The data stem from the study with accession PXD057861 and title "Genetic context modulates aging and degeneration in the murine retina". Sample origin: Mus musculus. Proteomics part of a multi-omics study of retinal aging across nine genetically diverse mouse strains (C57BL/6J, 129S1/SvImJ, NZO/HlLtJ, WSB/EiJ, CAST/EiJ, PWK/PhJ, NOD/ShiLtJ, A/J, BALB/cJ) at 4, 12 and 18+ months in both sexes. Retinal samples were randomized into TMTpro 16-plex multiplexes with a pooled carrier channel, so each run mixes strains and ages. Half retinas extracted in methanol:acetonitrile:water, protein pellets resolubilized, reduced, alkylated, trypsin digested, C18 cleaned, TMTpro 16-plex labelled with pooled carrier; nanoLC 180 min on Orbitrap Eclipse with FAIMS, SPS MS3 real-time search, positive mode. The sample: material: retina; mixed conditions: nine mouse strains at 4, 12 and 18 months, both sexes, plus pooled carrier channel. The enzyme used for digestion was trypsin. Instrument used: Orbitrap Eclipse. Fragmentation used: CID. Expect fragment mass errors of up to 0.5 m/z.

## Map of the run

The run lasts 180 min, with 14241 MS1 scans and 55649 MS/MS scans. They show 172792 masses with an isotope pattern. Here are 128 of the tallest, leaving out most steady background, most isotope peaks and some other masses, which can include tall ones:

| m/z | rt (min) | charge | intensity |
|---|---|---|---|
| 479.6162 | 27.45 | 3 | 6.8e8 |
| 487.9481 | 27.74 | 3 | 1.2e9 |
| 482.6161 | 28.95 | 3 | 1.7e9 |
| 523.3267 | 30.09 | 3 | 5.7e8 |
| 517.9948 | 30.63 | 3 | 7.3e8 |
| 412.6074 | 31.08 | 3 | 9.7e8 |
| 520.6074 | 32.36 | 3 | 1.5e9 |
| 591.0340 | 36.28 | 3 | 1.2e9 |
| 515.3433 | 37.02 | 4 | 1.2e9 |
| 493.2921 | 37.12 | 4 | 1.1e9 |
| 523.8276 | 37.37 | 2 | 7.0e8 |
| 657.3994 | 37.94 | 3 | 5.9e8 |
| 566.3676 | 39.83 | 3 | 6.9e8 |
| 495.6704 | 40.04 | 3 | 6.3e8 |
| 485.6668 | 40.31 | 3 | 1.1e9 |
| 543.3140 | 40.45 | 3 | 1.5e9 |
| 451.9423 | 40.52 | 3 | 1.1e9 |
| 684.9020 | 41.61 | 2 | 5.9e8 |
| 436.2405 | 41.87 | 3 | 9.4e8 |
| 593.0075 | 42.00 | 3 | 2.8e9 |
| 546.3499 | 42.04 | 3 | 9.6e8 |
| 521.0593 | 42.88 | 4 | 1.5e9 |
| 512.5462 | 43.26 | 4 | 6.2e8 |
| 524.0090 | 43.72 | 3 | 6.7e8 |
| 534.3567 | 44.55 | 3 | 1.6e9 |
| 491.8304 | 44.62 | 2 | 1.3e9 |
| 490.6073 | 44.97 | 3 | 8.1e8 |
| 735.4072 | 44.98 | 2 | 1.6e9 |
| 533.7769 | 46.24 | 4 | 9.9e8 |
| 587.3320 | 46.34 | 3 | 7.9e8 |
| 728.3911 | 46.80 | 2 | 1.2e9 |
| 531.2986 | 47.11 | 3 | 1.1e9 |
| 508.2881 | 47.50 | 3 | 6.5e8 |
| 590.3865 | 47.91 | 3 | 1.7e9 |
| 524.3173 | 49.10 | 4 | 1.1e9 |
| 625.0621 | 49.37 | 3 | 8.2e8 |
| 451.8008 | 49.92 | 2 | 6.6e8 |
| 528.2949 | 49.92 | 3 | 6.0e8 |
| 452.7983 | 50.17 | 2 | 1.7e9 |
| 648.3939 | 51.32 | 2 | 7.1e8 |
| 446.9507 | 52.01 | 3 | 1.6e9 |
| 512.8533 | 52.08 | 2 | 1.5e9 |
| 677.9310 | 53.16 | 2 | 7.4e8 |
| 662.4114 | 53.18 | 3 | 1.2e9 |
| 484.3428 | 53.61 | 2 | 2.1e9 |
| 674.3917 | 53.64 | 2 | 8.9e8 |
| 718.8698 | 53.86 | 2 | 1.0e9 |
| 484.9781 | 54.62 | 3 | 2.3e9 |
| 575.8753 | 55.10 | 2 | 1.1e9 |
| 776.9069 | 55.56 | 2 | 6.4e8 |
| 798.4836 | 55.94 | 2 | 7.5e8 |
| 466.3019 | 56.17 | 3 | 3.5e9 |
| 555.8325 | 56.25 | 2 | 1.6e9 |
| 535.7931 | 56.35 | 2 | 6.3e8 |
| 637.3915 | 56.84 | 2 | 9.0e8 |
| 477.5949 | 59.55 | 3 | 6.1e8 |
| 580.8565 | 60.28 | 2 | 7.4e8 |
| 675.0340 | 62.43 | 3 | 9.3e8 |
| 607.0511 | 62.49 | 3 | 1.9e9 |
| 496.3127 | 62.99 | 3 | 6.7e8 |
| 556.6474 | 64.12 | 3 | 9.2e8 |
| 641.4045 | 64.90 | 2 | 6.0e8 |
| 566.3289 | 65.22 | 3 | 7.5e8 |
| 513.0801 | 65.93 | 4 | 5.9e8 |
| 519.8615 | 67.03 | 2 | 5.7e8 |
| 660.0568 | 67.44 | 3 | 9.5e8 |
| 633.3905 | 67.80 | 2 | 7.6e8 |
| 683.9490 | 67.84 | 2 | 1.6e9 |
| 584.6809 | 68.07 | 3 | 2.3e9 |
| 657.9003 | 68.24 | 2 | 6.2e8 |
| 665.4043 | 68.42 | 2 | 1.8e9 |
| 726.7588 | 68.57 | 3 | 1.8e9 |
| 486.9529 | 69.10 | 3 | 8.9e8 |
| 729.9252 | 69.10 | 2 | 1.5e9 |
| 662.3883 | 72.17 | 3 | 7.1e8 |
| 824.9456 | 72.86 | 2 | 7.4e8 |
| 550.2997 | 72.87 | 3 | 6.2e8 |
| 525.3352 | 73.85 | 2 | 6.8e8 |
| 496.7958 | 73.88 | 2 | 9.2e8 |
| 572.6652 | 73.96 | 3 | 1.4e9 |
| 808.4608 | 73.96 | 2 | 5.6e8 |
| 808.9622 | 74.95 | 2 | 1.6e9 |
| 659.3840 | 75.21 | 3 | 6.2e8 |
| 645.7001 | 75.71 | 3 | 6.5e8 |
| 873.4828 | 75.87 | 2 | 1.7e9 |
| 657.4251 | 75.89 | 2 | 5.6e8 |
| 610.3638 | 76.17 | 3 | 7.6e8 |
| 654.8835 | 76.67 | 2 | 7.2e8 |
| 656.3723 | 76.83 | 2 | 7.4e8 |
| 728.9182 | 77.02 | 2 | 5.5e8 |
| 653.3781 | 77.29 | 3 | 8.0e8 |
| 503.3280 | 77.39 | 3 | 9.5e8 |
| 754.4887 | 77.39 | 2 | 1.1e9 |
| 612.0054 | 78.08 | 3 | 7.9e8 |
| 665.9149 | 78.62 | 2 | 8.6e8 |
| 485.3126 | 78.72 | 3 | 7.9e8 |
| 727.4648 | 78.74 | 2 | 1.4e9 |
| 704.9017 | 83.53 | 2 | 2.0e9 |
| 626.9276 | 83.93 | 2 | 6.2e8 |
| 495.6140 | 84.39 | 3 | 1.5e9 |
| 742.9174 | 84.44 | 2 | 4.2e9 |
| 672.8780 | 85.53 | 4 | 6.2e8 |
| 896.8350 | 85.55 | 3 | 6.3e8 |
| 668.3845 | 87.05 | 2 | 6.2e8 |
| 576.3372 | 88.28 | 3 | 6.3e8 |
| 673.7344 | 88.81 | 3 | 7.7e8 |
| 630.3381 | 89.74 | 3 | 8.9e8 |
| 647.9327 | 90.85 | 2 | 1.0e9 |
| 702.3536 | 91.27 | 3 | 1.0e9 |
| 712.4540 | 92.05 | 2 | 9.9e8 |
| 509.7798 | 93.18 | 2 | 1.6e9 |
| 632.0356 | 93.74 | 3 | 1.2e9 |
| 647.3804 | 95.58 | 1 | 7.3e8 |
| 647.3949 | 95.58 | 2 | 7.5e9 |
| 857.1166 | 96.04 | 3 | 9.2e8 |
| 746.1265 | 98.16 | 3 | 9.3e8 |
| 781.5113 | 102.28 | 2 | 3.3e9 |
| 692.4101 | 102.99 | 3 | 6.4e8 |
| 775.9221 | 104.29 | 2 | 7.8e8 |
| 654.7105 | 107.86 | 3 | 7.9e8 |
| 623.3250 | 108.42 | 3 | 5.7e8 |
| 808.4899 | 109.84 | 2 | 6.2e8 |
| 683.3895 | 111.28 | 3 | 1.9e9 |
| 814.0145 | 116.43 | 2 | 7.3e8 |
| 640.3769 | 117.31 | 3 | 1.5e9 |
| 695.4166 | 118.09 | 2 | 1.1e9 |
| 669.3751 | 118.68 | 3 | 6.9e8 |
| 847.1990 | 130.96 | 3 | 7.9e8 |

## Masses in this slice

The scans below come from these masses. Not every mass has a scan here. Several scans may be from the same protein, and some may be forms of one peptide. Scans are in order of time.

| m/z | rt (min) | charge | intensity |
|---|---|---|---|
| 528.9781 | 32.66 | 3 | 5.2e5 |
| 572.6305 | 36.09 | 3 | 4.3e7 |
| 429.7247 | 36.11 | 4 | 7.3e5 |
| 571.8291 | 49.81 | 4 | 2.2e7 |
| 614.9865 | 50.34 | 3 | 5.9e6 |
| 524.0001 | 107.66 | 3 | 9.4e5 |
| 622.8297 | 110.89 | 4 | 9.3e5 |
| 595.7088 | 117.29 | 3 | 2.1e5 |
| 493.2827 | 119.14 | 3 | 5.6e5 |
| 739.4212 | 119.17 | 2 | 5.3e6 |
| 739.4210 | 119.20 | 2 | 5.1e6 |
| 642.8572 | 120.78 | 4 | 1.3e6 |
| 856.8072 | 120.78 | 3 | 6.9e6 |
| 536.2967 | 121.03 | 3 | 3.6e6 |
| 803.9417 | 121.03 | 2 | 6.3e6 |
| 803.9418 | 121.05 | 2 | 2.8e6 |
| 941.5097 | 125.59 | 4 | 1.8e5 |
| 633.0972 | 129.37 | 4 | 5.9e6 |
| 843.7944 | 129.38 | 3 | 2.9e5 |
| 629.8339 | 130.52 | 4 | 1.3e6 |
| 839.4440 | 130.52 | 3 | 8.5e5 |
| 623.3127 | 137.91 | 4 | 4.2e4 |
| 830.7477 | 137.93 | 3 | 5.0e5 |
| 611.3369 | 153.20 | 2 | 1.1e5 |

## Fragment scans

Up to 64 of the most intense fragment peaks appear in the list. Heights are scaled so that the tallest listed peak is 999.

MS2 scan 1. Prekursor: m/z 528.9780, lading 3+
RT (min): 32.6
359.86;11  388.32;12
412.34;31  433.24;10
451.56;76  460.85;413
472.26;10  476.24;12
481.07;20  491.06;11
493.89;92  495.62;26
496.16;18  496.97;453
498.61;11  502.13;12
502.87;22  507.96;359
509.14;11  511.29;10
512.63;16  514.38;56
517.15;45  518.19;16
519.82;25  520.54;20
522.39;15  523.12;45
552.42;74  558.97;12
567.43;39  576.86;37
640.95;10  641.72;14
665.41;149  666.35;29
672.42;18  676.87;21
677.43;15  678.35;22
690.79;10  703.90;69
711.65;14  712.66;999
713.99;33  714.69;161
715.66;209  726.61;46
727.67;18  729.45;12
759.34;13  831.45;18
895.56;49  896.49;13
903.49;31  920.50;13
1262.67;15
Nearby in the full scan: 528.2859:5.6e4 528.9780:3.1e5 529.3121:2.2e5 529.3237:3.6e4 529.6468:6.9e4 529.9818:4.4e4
Match: [TMTpro]-QRESDITK[TMTpro]
Confidence in the match: 98%
Protein: T-complex protein 1 subunit alpha (Tcp1, P11983)
Fragment matches:
b5^2 460.85
p-H2O^3 523.12
y2 552.42
y7^2 576.86
y3 665.41
y3 13C 666.35
b5-NH3 903.49

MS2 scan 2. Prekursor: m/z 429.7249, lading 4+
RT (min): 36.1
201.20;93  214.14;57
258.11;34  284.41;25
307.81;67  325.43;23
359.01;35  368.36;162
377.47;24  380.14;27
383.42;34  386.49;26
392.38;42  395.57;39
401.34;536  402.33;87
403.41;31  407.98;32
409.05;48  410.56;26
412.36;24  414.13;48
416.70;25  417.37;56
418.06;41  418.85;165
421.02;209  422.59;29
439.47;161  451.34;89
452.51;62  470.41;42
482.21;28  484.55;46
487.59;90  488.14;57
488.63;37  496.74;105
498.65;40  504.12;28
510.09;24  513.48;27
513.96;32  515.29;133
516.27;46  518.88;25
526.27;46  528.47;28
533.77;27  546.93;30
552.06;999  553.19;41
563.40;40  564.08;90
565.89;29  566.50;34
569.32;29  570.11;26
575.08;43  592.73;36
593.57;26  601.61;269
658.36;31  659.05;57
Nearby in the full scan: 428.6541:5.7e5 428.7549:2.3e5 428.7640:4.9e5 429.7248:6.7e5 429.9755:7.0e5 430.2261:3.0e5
Match: [TMTpro]-AFHNEAQVNPER
Confidence in the match: 95%
Protein: T-complex protein 1 subunit alpha (Tcp1, P11983)
Fragment matches:
y3^2 201.20
y3 401.34
y3 13C 402.33
b6^2 487.59
y4 515.29
y4 13C 516.27
b7^2 552.06
b8^2 601.61

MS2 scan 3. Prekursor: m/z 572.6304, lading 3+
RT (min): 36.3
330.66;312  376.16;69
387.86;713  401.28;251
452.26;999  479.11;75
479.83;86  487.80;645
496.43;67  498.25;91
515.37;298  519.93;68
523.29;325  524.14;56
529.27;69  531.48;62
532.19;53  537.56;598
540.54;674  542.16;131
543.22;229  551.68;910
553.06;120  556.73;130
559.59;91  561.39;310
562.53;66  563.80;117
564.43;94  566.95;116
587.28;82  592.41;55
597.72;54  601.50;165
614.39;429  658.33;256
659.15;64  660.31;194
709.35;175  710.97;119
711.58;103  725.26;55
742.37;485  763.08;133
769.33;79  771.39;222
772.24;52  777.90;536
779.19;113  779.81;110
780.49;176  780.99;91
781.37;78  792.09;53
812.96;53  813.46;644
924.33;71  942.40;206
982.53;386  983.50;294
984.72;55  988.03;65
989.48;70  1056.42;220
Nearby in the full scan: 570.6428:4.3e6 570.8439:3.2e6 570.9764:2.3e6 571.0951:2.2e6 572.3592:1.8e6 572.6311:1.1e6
The same neutral mass as scan 2, at another charge and at about the same time. The peaks in common include that scan's b6^2, b7^2, b8^2, y3 and y4.
Match: [TMTpro]-AFHNEAQVNPER
Confidence in the match: 99%
Protein: T-complex protein 1 subunit alpha (Tcp1, P11983)
Fragment matches:
b3^2 330.66
b1 376.16
b4^2 387.86
y3 401.28
b5^2 452.26
b6^2 487.80
y4-NH3 498.25
y4 515.37
y9-H2O^2 519.93
b2 523.29
b2 13C 524.14
b7^2 551.68
p-H2O^3 566.95
b8-H2O^2 592.41
b8^2 601.50
y5 614.39
b9^2 658.33
b3 660.31
y6 742.37
b11^2 771.39
y7 813.46
y8 942.40
y9 1056.42

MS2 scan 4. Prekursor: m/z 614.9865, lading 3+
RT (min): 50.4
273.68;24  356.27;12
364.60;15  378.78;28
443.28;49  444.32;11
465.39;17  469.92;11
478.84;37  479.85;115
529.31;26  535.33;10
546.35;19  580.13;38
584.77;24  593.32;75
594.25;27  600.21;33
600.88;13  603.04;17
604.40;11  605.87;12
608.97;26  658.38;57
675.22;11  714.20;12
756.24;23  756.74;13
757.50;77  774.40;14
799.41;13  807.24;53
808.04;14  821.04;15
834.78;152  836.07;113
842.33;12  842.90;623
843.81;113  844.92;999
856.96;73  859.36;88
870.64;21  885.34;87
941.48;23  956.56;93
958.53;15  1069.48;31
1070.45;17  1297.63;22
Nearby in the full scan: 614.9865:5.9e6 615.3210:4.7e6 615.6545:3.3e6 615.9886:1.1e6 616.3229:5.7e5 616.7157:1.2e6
Match: [TMTpro]-C[Carbamidomethyl]QYEALVETNRR
Confidence in the match: 99%
Protein: Keratin, type I cuticular Ha4 (Krt34, Q9D646) (or a close relative), a common contaminant
Fragment matches:
y4^2 273.68
y8^2 479.85
y4-NH3 529.31
b7^2 584.77
b2 593.32
b2 13C 594.25
y5-NH3 658.38
b3 756.24
y6 774.40
b11^2 834.78
b4 885.34
y8-NH3 941.48
b5 956.56
y8 958.53
b6 1069.48
b6 13C 1070.45
b8 1297.63

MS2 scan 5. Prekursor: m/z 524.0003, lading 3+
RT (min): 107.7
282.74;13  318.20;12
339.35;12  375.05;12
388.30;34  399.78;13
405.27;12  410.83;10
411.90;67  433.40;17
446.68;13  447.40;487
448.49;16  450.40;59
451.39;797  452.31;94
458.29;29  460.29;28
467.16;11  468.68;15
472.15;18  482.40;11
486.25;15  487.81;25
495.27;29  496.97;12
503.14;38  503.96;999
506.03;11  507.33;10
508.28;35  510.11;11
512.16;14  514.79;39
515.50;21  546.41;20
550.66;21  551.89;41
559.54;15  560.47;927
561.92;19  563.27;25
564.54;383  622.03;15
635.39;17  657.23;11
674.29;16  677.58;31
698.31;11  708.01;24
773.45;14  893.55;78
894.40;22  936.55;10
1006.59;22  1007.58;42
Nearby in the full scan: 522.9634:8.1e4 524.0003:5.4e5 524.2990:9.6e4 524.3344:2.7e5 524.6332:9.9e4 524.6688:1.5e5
Match: [TMTpro]-VFAAEALLK[TMTpro]
Confidence in the match: 95%
Protein: Chromobox protein homolog 8 (Cbx8, Q9QXV1)
Fragment matches:
b5^2 411.90
b6^2 447.40
y1 451.39
y1 13C 452.31
b7^2 503.96
b8^2 560.47
y2 564.54
y3 677.58
b6 893.55
b6 13C 894.40
b7 1006.59

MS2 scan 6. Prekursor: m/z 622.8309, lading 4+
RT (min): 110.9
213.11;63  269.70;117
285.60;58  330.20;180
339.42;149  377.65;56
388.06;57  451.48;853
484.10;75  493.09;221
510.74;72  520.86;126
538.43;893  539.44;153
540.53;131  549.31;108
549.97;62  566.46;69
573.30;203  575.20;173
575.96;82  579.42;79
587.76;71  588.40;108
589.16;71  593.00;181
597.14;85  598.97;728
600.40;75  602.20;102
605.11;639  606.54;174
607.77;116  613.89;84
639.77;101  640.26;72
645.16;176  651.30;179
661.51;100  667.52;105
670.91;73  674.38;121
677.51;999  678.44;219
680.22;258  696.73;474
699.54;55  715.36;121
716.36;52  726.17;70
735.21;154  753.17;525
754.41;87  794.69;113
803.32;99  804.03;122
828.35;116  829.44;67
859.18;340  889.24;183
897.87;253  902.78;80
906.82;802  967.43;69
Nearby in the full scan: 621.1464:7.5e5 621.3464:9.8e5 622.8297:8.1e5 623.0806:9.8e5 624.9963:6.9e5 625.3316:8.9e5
Match: [TMTpro]-ITSAPDMEEILTESESK[TMTpro]
Confidence in the match: 99%
Protein: Translin-associated protein X (Tsnax, Q9QZE7)
Fragment matches:
y1 451.48
y6^2 493.09
y2 538.43
y2 13C 539.44
b8-H2O^2 566.46
b3-H2O 588.40
b3 606.54
b9^2 639.77
y3 667.52
b4 677.51
b4 13C 678.44
b10^2 696.73
y10^2 735.21
b11^2 753.17
b12-H2O^2 794.69
b13-H2O^2 859.18
b14-H2O^2 902.78
y13^2 906.82

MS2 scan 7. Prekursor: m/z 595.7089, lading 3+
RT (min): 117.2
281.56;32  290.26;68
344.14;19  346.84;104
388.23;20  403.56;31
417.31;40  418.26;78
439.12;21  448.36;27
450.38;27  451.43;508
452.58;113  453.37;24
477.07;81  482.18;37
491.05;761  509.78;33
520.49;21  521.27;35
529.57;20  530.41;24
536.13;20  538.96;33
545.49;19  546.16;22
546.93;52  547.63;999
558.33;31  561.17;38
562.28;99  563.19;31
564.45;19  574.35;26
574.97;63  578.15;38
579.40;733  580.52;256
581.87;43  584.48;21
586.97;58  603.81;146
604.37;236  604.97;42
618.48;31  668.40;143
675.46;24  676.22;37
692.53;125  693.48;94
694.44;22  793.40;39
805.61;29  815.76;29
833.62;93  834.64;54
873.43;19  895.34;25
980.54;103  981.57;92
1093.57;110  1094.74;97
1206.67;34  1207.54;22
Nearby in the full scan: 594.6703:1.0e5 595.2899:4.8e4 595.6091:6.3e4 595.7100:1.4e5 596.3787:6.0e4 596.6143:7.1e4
Match: [TMTpro]-ISLSQFLIQK[TMTpro]
Confidence in the match: 99%
Protein: Gamma-aminobutyric acid receptor subunit rho-2 (Gabrr2, P56476)
Fragment matches:
y3^2 346.84
b5^2 417.31
b1 418.26
y1 451.43
y1 13C 452.58
y5^2 477.07
b6^2 491.05
b7^2 547.63
y2-NH3 562.28
y2-NH3 13C 563.19
y2 579.40
y2 13C 580.52
y7^2 584.48
b8^2 604.37
b3 618.48
b9^2 668.40
y3 692.53
y4 805.61
b5 833.62
b5 13C 834.64
b6 980.54
b7 1093.57
b7 13C 1094.74
b8 1206.67
b8 13C 1207.54

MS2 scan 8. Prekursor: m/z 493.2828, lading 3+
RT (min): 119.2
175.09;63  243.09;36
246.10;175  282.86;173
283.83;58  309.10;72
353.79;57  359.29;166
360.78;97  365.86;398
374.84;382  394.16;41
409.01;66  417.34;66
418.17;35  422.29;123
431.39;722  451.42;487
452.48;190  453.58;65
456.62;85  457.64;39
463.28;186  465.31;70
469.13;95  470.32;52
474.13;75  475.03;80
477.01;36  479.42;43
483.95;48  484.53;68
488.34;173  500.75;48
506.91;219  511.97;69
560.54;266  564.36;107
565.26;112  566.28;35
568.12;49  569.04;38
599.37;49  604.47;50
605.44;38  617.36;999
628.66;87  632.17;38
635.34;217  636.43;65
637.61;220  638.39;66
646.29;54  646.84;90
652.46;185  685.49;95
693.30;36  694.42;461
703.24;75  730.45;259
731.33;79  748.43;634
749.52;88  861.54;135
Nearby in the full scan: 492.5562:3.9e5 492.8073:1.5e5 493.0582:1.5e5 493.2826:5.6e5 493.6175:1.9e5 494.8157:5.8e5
Match: [TMTpro]-WSGLLEELAR
Confidence in the match: 99%
Protein: ATP-dependent 6-phosphofructokinase, platelet type (Pfkp, Q9WUA3)
Fragment matches:
y1 175.09
y2 246.10
y3 359.29
y6^2 365.86
b4^2 374.84
y7^2 or b5-H2O^2 422.29
b5^2 431.39
a1 463.28
y4 488.34
b7^2 560.54
y5-H2O 599.37
y5 617.36
b3 635.34
b3 13C 636.43
b9^2 652.46
y6 730.45
y6 13C 731.33
b4 748.43
b4 13C 749.52
b5 861.54

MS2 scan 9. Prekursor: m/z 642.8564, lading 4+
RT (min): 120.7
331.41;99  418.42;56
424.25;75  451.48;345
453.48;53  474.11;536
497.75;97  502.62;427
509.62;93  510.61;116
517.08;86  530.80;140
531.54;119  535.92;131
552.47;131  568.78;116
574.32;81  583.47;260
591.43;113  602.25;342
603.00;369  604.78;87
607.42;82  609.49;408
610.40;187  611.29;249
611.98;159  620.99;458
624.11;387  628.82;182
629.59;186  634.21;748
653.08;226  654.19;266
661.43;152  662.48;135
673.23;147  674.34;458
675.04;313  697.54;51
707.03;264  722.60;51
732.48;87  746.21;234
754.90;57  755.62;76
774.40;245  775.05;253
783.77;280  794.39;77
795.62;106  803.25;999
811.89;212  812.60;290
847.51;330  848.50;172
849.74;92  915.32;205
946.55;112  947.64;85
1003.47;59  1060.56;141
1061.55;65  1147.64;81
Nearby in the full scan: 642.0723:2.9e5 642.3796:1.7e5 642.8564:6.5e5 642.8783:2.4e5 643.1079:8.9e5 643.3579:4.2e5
Match: [TMTpro]-IGWADVGGWTGQGGSILGTK[TMTpro]
Confidence in the match: 99%
Protein: ATP-dependent 6-phosphofructokinase, platelet type (Pfkp, Q9WUA3)
Fragment matches:
b1 418.42
b5^2 424.25
y1 451.48
y2 552.47
y3-H2O 591.43
y3 609.49
y3 13C 610.40
y10^2 611.29
b9^2 624.11
b3 661.43
b10^2 674.34
y4 722.60
b4 732.48
y12^2 754.90
y13^2 783.77
b13^2 795.62
y14^2 811.89
b5 847.51
b5 13C 848.50
b6 946.55
b6 13C 947.64
b7 1003.47
b8 1060.56
b8 13C 1061.55

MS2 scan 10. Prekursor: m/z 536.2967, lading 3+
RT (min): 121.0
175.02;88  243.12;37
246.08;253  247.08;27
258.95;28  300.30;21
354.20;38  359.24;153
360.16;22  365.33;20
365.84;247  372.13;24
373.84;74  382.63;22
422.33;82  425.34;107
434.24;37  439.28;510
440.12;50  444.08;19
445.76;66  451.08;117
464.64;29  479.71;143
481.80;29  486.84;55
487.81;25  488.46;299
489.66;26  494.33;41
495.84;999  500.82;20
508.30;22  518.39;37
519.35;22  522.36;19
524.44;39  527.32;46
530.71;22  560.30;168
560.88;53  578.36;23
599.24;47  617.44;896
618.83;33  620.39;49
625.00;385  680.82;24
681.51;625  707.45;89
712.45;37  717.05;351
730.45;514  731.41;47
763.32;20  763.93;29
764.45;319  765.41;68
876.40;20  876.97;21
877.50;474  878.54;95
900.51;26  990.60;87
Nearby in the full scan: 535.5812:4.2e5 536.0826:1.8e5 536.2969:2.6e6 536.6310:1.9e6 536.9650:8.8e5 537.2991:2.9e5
Relative to scan 8, this peptide measures about 129.04 Da heavier. The peaks in common include that scan's y1, y2, y3, y4, y5, y6 and y6^2. Moved by the same mass, divided by the ion's charge: that scan's b3 to 764.45 (b4 here), b4 to 877.50 (b5 here), b4^2 to 439.28 (b5^2 here), b5 to 990.60 (b6 here), b5^2 to 495.84 (b6^2 here).
Match: [TMTpro]-EWSGLLEELAR
Confidence in the match: 99%
Protein: ATP-dependent 6-phosphofructokinase, platelet type (Pfkp, Q9WUA3)
Fragment matches:
y1 175.02
y2 246.08
y3 359.24
y3 13C 360.16
y6^2 365.84
y7^2 422.33
b1 434.24
b5^2 439.28
y8^2 451.08
b6-H2O^2 486.84
y4 488.46
y9^2 494.33
b6^2 495.84
b7^2 560.30
y5 617.44
b2 620.39
b8^2 625.00
b9^2 681.51
b3 707.45
y6-H2O 712.45
b10^2 717.05
y6 730.45
y6 13C 731.41
b4 764.45
b4 13C 765.41
b5 877.50
b5 13C 878.54
y8 900.51
b6 990.60

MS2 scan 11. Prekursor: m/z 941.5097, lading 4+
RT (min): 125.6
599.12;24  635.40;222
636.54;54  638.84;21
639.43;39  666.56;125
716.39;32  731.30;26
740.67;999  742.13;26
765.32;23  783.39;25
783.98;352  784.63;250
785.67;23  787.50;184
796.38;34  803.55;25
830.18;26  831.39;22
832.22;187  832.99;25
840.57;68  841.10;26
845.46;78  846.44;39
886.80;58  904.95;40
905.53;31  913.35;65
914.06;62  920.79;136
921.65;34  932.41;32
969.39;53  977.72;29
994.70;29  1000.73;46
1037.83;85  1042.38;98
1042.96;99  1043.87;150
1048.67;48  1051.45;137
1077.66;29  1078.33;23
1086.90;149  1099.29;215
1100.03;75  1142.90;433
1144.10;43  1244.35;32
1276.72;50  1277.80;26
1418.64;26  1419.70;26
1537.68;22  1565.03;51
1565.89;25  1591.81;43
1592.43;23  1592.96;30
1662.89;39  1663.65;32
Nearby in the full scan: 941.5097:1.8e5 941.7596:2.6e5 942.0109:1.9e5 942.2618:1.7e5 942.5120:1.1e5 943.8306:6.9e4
Match: [TMTpro]-FTLPGDIDIDSIAYEELSPADK[TMTpro]EPSK[TMTpro]
Confidence in the match: 99%
Protein: Neuroblastoma amplified sequence (Nbas, E9Q411)
Fragment matches:
y3 635.40
y3 13C 636.54
b3 666.56
y8^2 740.67
y9^2 783.98
b13^2 832.22
b16^2 1042.96
b7 1048.67
y13^2 1051.45
y14^2 1086.90
b17^2 1099.29
b18^2 or y15^2 1142.90
y17^2 1244.35
b9 1276.72
b9 13C 1277.80
b23^2 1565.03
b12 1591.81
b13 1662.89

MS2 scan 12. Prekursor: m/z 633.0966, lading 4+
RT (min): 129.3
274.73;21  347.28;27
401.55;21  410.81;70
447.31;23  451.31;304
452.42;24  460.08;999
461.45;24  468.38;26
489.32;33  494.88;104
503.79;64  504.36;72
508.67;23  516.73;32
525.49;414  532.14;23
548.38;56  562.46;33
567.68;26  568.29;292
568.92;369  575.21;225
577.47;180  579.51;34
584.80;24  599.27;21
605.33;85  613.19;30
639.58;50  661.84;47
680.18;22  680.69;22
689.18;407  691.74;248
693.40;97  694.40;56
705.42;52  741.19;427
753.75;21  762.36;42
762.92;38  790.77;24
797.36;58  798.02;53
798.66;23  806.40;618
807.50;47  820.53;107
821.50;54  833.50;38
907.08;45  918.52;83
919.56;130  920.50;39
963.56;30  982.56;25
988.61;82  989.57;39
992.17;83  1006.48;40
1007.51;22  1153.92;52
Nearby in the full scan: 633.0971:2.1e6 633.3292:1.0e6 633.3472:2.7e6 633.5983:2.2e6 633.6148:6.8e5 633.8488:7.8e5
Match: [TMTpro]-TIDWVSFVEVMPQNQK[TMTpro]
Confidence in the match: 99%
Protein: ATP synthase peripheral stalk subunit d, mitochondrial (Atp5pd, Q9DCX2)
Fragment matches:
y1 451.31
y1 13C 452.42
y5^2 or b5^2 460.08
y6^2 525.49
y7^2 575.21
b7^2 577.47
y2 579.51
y8^2 639.58
y9^2 689.18
b9^2 691.74
y3 693.40
y3 13C 694.40
b10^2 741.19
y10^2 762.36
b11^2 or y11^2 806.40
b4 820.53
y5 918.52
b5 919.56
b5 13C 920.50
b6-H2O 988.61
b6-H2O 13C 989.57

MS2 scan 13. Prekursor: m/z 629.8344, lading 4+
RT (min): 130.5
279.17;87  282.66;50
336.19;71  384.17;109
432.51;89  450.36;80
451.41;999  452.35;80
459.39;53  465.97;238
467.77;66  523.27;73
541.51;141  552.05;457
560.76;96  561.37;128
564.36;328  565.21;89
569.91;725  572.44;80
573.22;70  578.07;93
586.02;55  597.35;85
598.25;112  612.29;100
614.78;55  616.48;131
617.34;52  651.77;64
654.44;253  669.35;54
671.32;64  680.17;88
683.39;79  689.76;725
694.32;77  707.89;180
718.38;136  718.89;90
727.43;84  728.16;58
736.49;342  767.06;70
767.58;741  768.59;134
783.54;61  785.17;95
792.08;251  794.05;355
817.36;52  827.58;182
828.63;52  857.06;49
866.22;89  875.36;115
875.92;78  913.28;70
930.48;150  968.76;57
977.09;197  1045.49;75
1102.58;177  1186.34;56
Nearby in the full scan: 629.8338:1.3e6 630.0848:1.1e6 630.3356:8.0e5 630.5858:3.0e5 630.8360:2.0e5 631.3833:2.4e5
Match: [TMTpro]-MFAIYDGFEGFANGQIK[TMTpro]
Confidence in the match: 99%
Protein: ATP-dependent 6-phosphofructokinase, platelet type (Pfkp, Q9WUA3)
Fragment matches:
y5^2 432.51
y1 451.41
y1 13C 452.35
b5^2 465.97
y6^2 467.77
y7^2 541.51
b7^2 552.05
y2 564.36
y2 13C 565.21
y8^2 569.91
b8-H2O^2 616.48
b3 654.44
b9^2 689.76
y10^2 707.89
b10^2 718.38
y11-H2O^2 727.43
y11^2 736.49
b4 767.58
b4 13C 768.59
y12-H2O^2 785.17
b11^2 792.08
y12^2 794.05
b12^2 827.58
y13^2 or b13-H2O^2 875.36
b5 930.48
b15^2 977.09
b6 1045.49
b7 1102.58

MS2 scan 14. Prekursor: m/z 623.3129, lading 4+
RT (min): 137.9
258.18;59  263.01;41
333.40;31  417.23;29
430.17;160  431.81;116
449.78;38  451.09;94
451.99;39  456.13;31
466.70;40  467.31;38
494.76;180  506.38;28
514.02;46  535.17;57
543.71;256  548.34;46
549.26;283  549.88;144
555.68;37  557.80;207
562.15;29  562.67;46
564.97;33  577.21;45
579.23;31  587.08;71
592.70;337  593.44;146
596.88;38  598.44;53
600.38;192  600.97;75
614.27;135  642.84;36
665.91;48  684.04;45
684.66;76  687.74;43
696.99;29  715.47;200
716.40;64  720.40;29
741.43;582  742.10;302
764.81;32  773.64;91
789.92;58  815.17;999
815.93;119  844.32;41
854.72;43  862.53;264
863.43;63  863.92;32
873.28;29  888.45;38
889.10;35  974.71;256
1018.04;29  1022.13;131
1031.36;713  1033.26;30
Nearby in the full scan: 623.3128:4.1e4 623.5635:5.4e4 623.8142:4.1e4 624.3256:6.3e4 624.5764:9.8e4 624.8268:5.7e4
Match: [TMTpro]-VELLHNIDQDFFDGLPC[Carbamidomethyl]PG
Confidence in the match: 99%
Protein: Arylsulfatase B (Arsb, P50429)
Fragment matches:
y3 333.40
y4 430.17
y6 600.38
b9^2 684.04
y7 715.47
y7 13C 716.40
b10^2 741.43
b11^2 815.17
y8 862.53
y8 13C 863.43
b14^2 974.71
b15-H2O^2 1022.13
b15^2 1031.36

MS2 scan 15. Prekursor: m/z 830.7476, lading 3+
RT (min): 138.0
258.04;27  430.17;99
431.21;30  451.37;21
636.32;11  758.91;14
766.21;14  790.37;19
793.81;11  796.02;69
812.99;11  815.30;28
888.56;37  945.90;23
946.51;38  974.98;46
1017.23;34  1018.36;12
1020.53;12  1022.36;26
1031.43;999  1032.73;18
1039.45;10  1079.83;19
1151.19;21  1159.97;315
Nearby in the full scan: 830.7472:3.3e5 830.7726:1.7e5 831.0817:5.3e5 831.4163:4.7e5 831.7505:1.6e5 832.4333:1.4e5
Same neutral mass as scan 14, in a different charge state and at about the same time. Recurring here: scan 14's b11^2, b14^2, b15^2 and y4.
Match: [TMTpro]-VELLHNIDQDFFDGLPC[Carbamidomethyl]PG
Confidence in the match: 90%
Protein: Arylsulfatase B (Arsb, P50429)
Fragment matches:
y4 430.17
y4 13C 431.21
b11^2 815.30
b12^2 888.56
b13^2 945.90
b14^2 974.98
b15^2 1031.43
b17^2 1159.97

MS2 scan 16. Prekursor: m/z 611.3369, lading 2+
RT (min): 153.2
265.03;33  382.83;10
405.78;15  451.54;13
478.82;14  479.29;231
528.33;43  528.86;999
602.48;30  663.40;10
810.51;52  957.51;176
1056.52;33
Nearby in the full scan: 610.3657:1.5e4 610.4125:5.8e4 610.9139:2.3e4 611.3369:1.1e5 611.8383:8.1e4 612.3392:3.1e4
Match: [TMTpro]-LMNFFVF
Confidence in the match: 99%
Protein: Mesoderm-specific transcript protein (Mest, Q07646)
Fragment matches:
y2 265.03
p-H2O^2 602.48
b3 663.40
b4 810.51
b5 957.51
b6 1056.52

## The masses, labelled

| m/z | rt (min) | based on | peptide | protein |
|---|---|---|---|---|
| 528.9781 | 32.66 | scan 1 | [TMTpro]-QRESDITK[TMTpro] | Tcp1 |
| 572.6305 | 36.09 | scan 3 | [TMTpro]-AFHNEAQVNPER | Tcp1 |
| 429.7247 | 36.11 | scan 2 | [TMTpro]-AFHNEAQVNPER | Tcp1 |
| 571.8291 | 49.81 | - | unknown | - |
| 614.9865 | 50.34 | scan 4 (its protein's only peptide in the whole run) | [TMTpro]-C[Carbamidomethyl]QYEALVETNRR | Krt34 (or a close relative), a contaminant (rests on one peptide) |
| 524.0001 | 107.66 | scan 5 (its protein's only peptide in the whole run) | [TMTpro]-VFAAEALLK[TMTpro] | Cbx8 (rests on one peptide) |
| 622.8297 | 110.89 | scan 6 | [TMTpro]-ITSAPDMEEILTESESK[TMTpro] | Tsnax |
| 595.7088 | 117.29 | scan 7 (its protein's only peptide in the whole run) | [TMTpro]-ISLSQFLIQK[TMTpro] | Gabrr2 (rests on one peptide) |
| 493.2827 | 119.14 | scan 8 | [TMTpro]-WSGLLEELAR | Pfkp |
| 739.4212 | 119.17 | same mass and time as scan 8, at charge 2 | [TMTpro]-WSGLLEELAR | Pfkp |
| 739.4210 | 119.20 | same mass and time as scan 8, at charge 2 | [TMTpro]-WSGLLEELAR | Pfkp |
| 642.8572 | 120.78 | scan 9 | [TMTpro]-IGWADVGGWTGQGGSILGTK[TMTpro] | Pfkp |
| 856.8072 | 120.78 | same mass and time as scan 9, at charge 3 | [TMTpro]-IGWADVGGWTGQGGSILGTK[TMTpro] | Pfkp |
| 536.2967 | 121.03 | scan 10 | [TMTpro]-EWSGLLEELAR | Pfkp |
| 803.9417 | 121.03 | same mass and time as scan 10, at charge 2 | [TMTpro]-EWSGLLEELAR | Pfkp |
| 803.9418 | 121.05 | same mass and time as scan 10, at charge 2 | [TMTpro]-EWSGLLEELAR | Pfkp |
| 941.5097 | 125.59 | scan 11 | [TMTpro]-FTLPGDIDIDSIAYEELSPADK[TMTpro]EPSK[TMTpro] | Nbas |
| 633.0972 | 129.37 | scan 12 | [TMTpro]-TIDWVSFVEVMPQNQK[TMTpro] | Atp5pd |
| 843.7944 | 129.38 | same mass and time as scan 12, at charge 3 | [TMTpro]-TIDWVSFVEVMPQNQK[TMTpro] | Atp5pd |
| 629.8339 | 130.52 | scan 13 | [TMTpro]-MFAIYDGFEGFANGQIK[TMTpro] | Pfkp |
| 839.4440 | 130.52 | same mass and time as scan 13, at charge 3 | [TMTpro]-MFAIYDGFEGFANGQIK[TMTpro] | Pfkp |
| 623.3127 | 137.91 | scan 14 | [TMTpro]-VELLHNIDQDFFDGLPC[Carbamidomethyl]PG | Arsb |
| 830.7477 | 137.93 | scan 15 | [TMTpro]-VELLHNIDQDFFDGLPC[Carbamidomethyl]PG | Arsb |
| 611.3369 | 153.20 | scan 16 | [TMTpro]-LMNFFVF | Mest |

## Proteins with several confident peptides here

- Scans 1, 2 and 3: 2 peptides of T-complex protein 1 subunit alpha (Tcp1, P11983). These scans cover residues 265-272 and 469-480 of its 556 residues.
- Scans 8, 9, 10 and 13: 4 peptides of ATP-dependent 6-phosphofructokinase, platelet type (Pfkp, Q9WUA3). These scans cover residues 139-149, 442-458 and 460-479 of its 784 residues.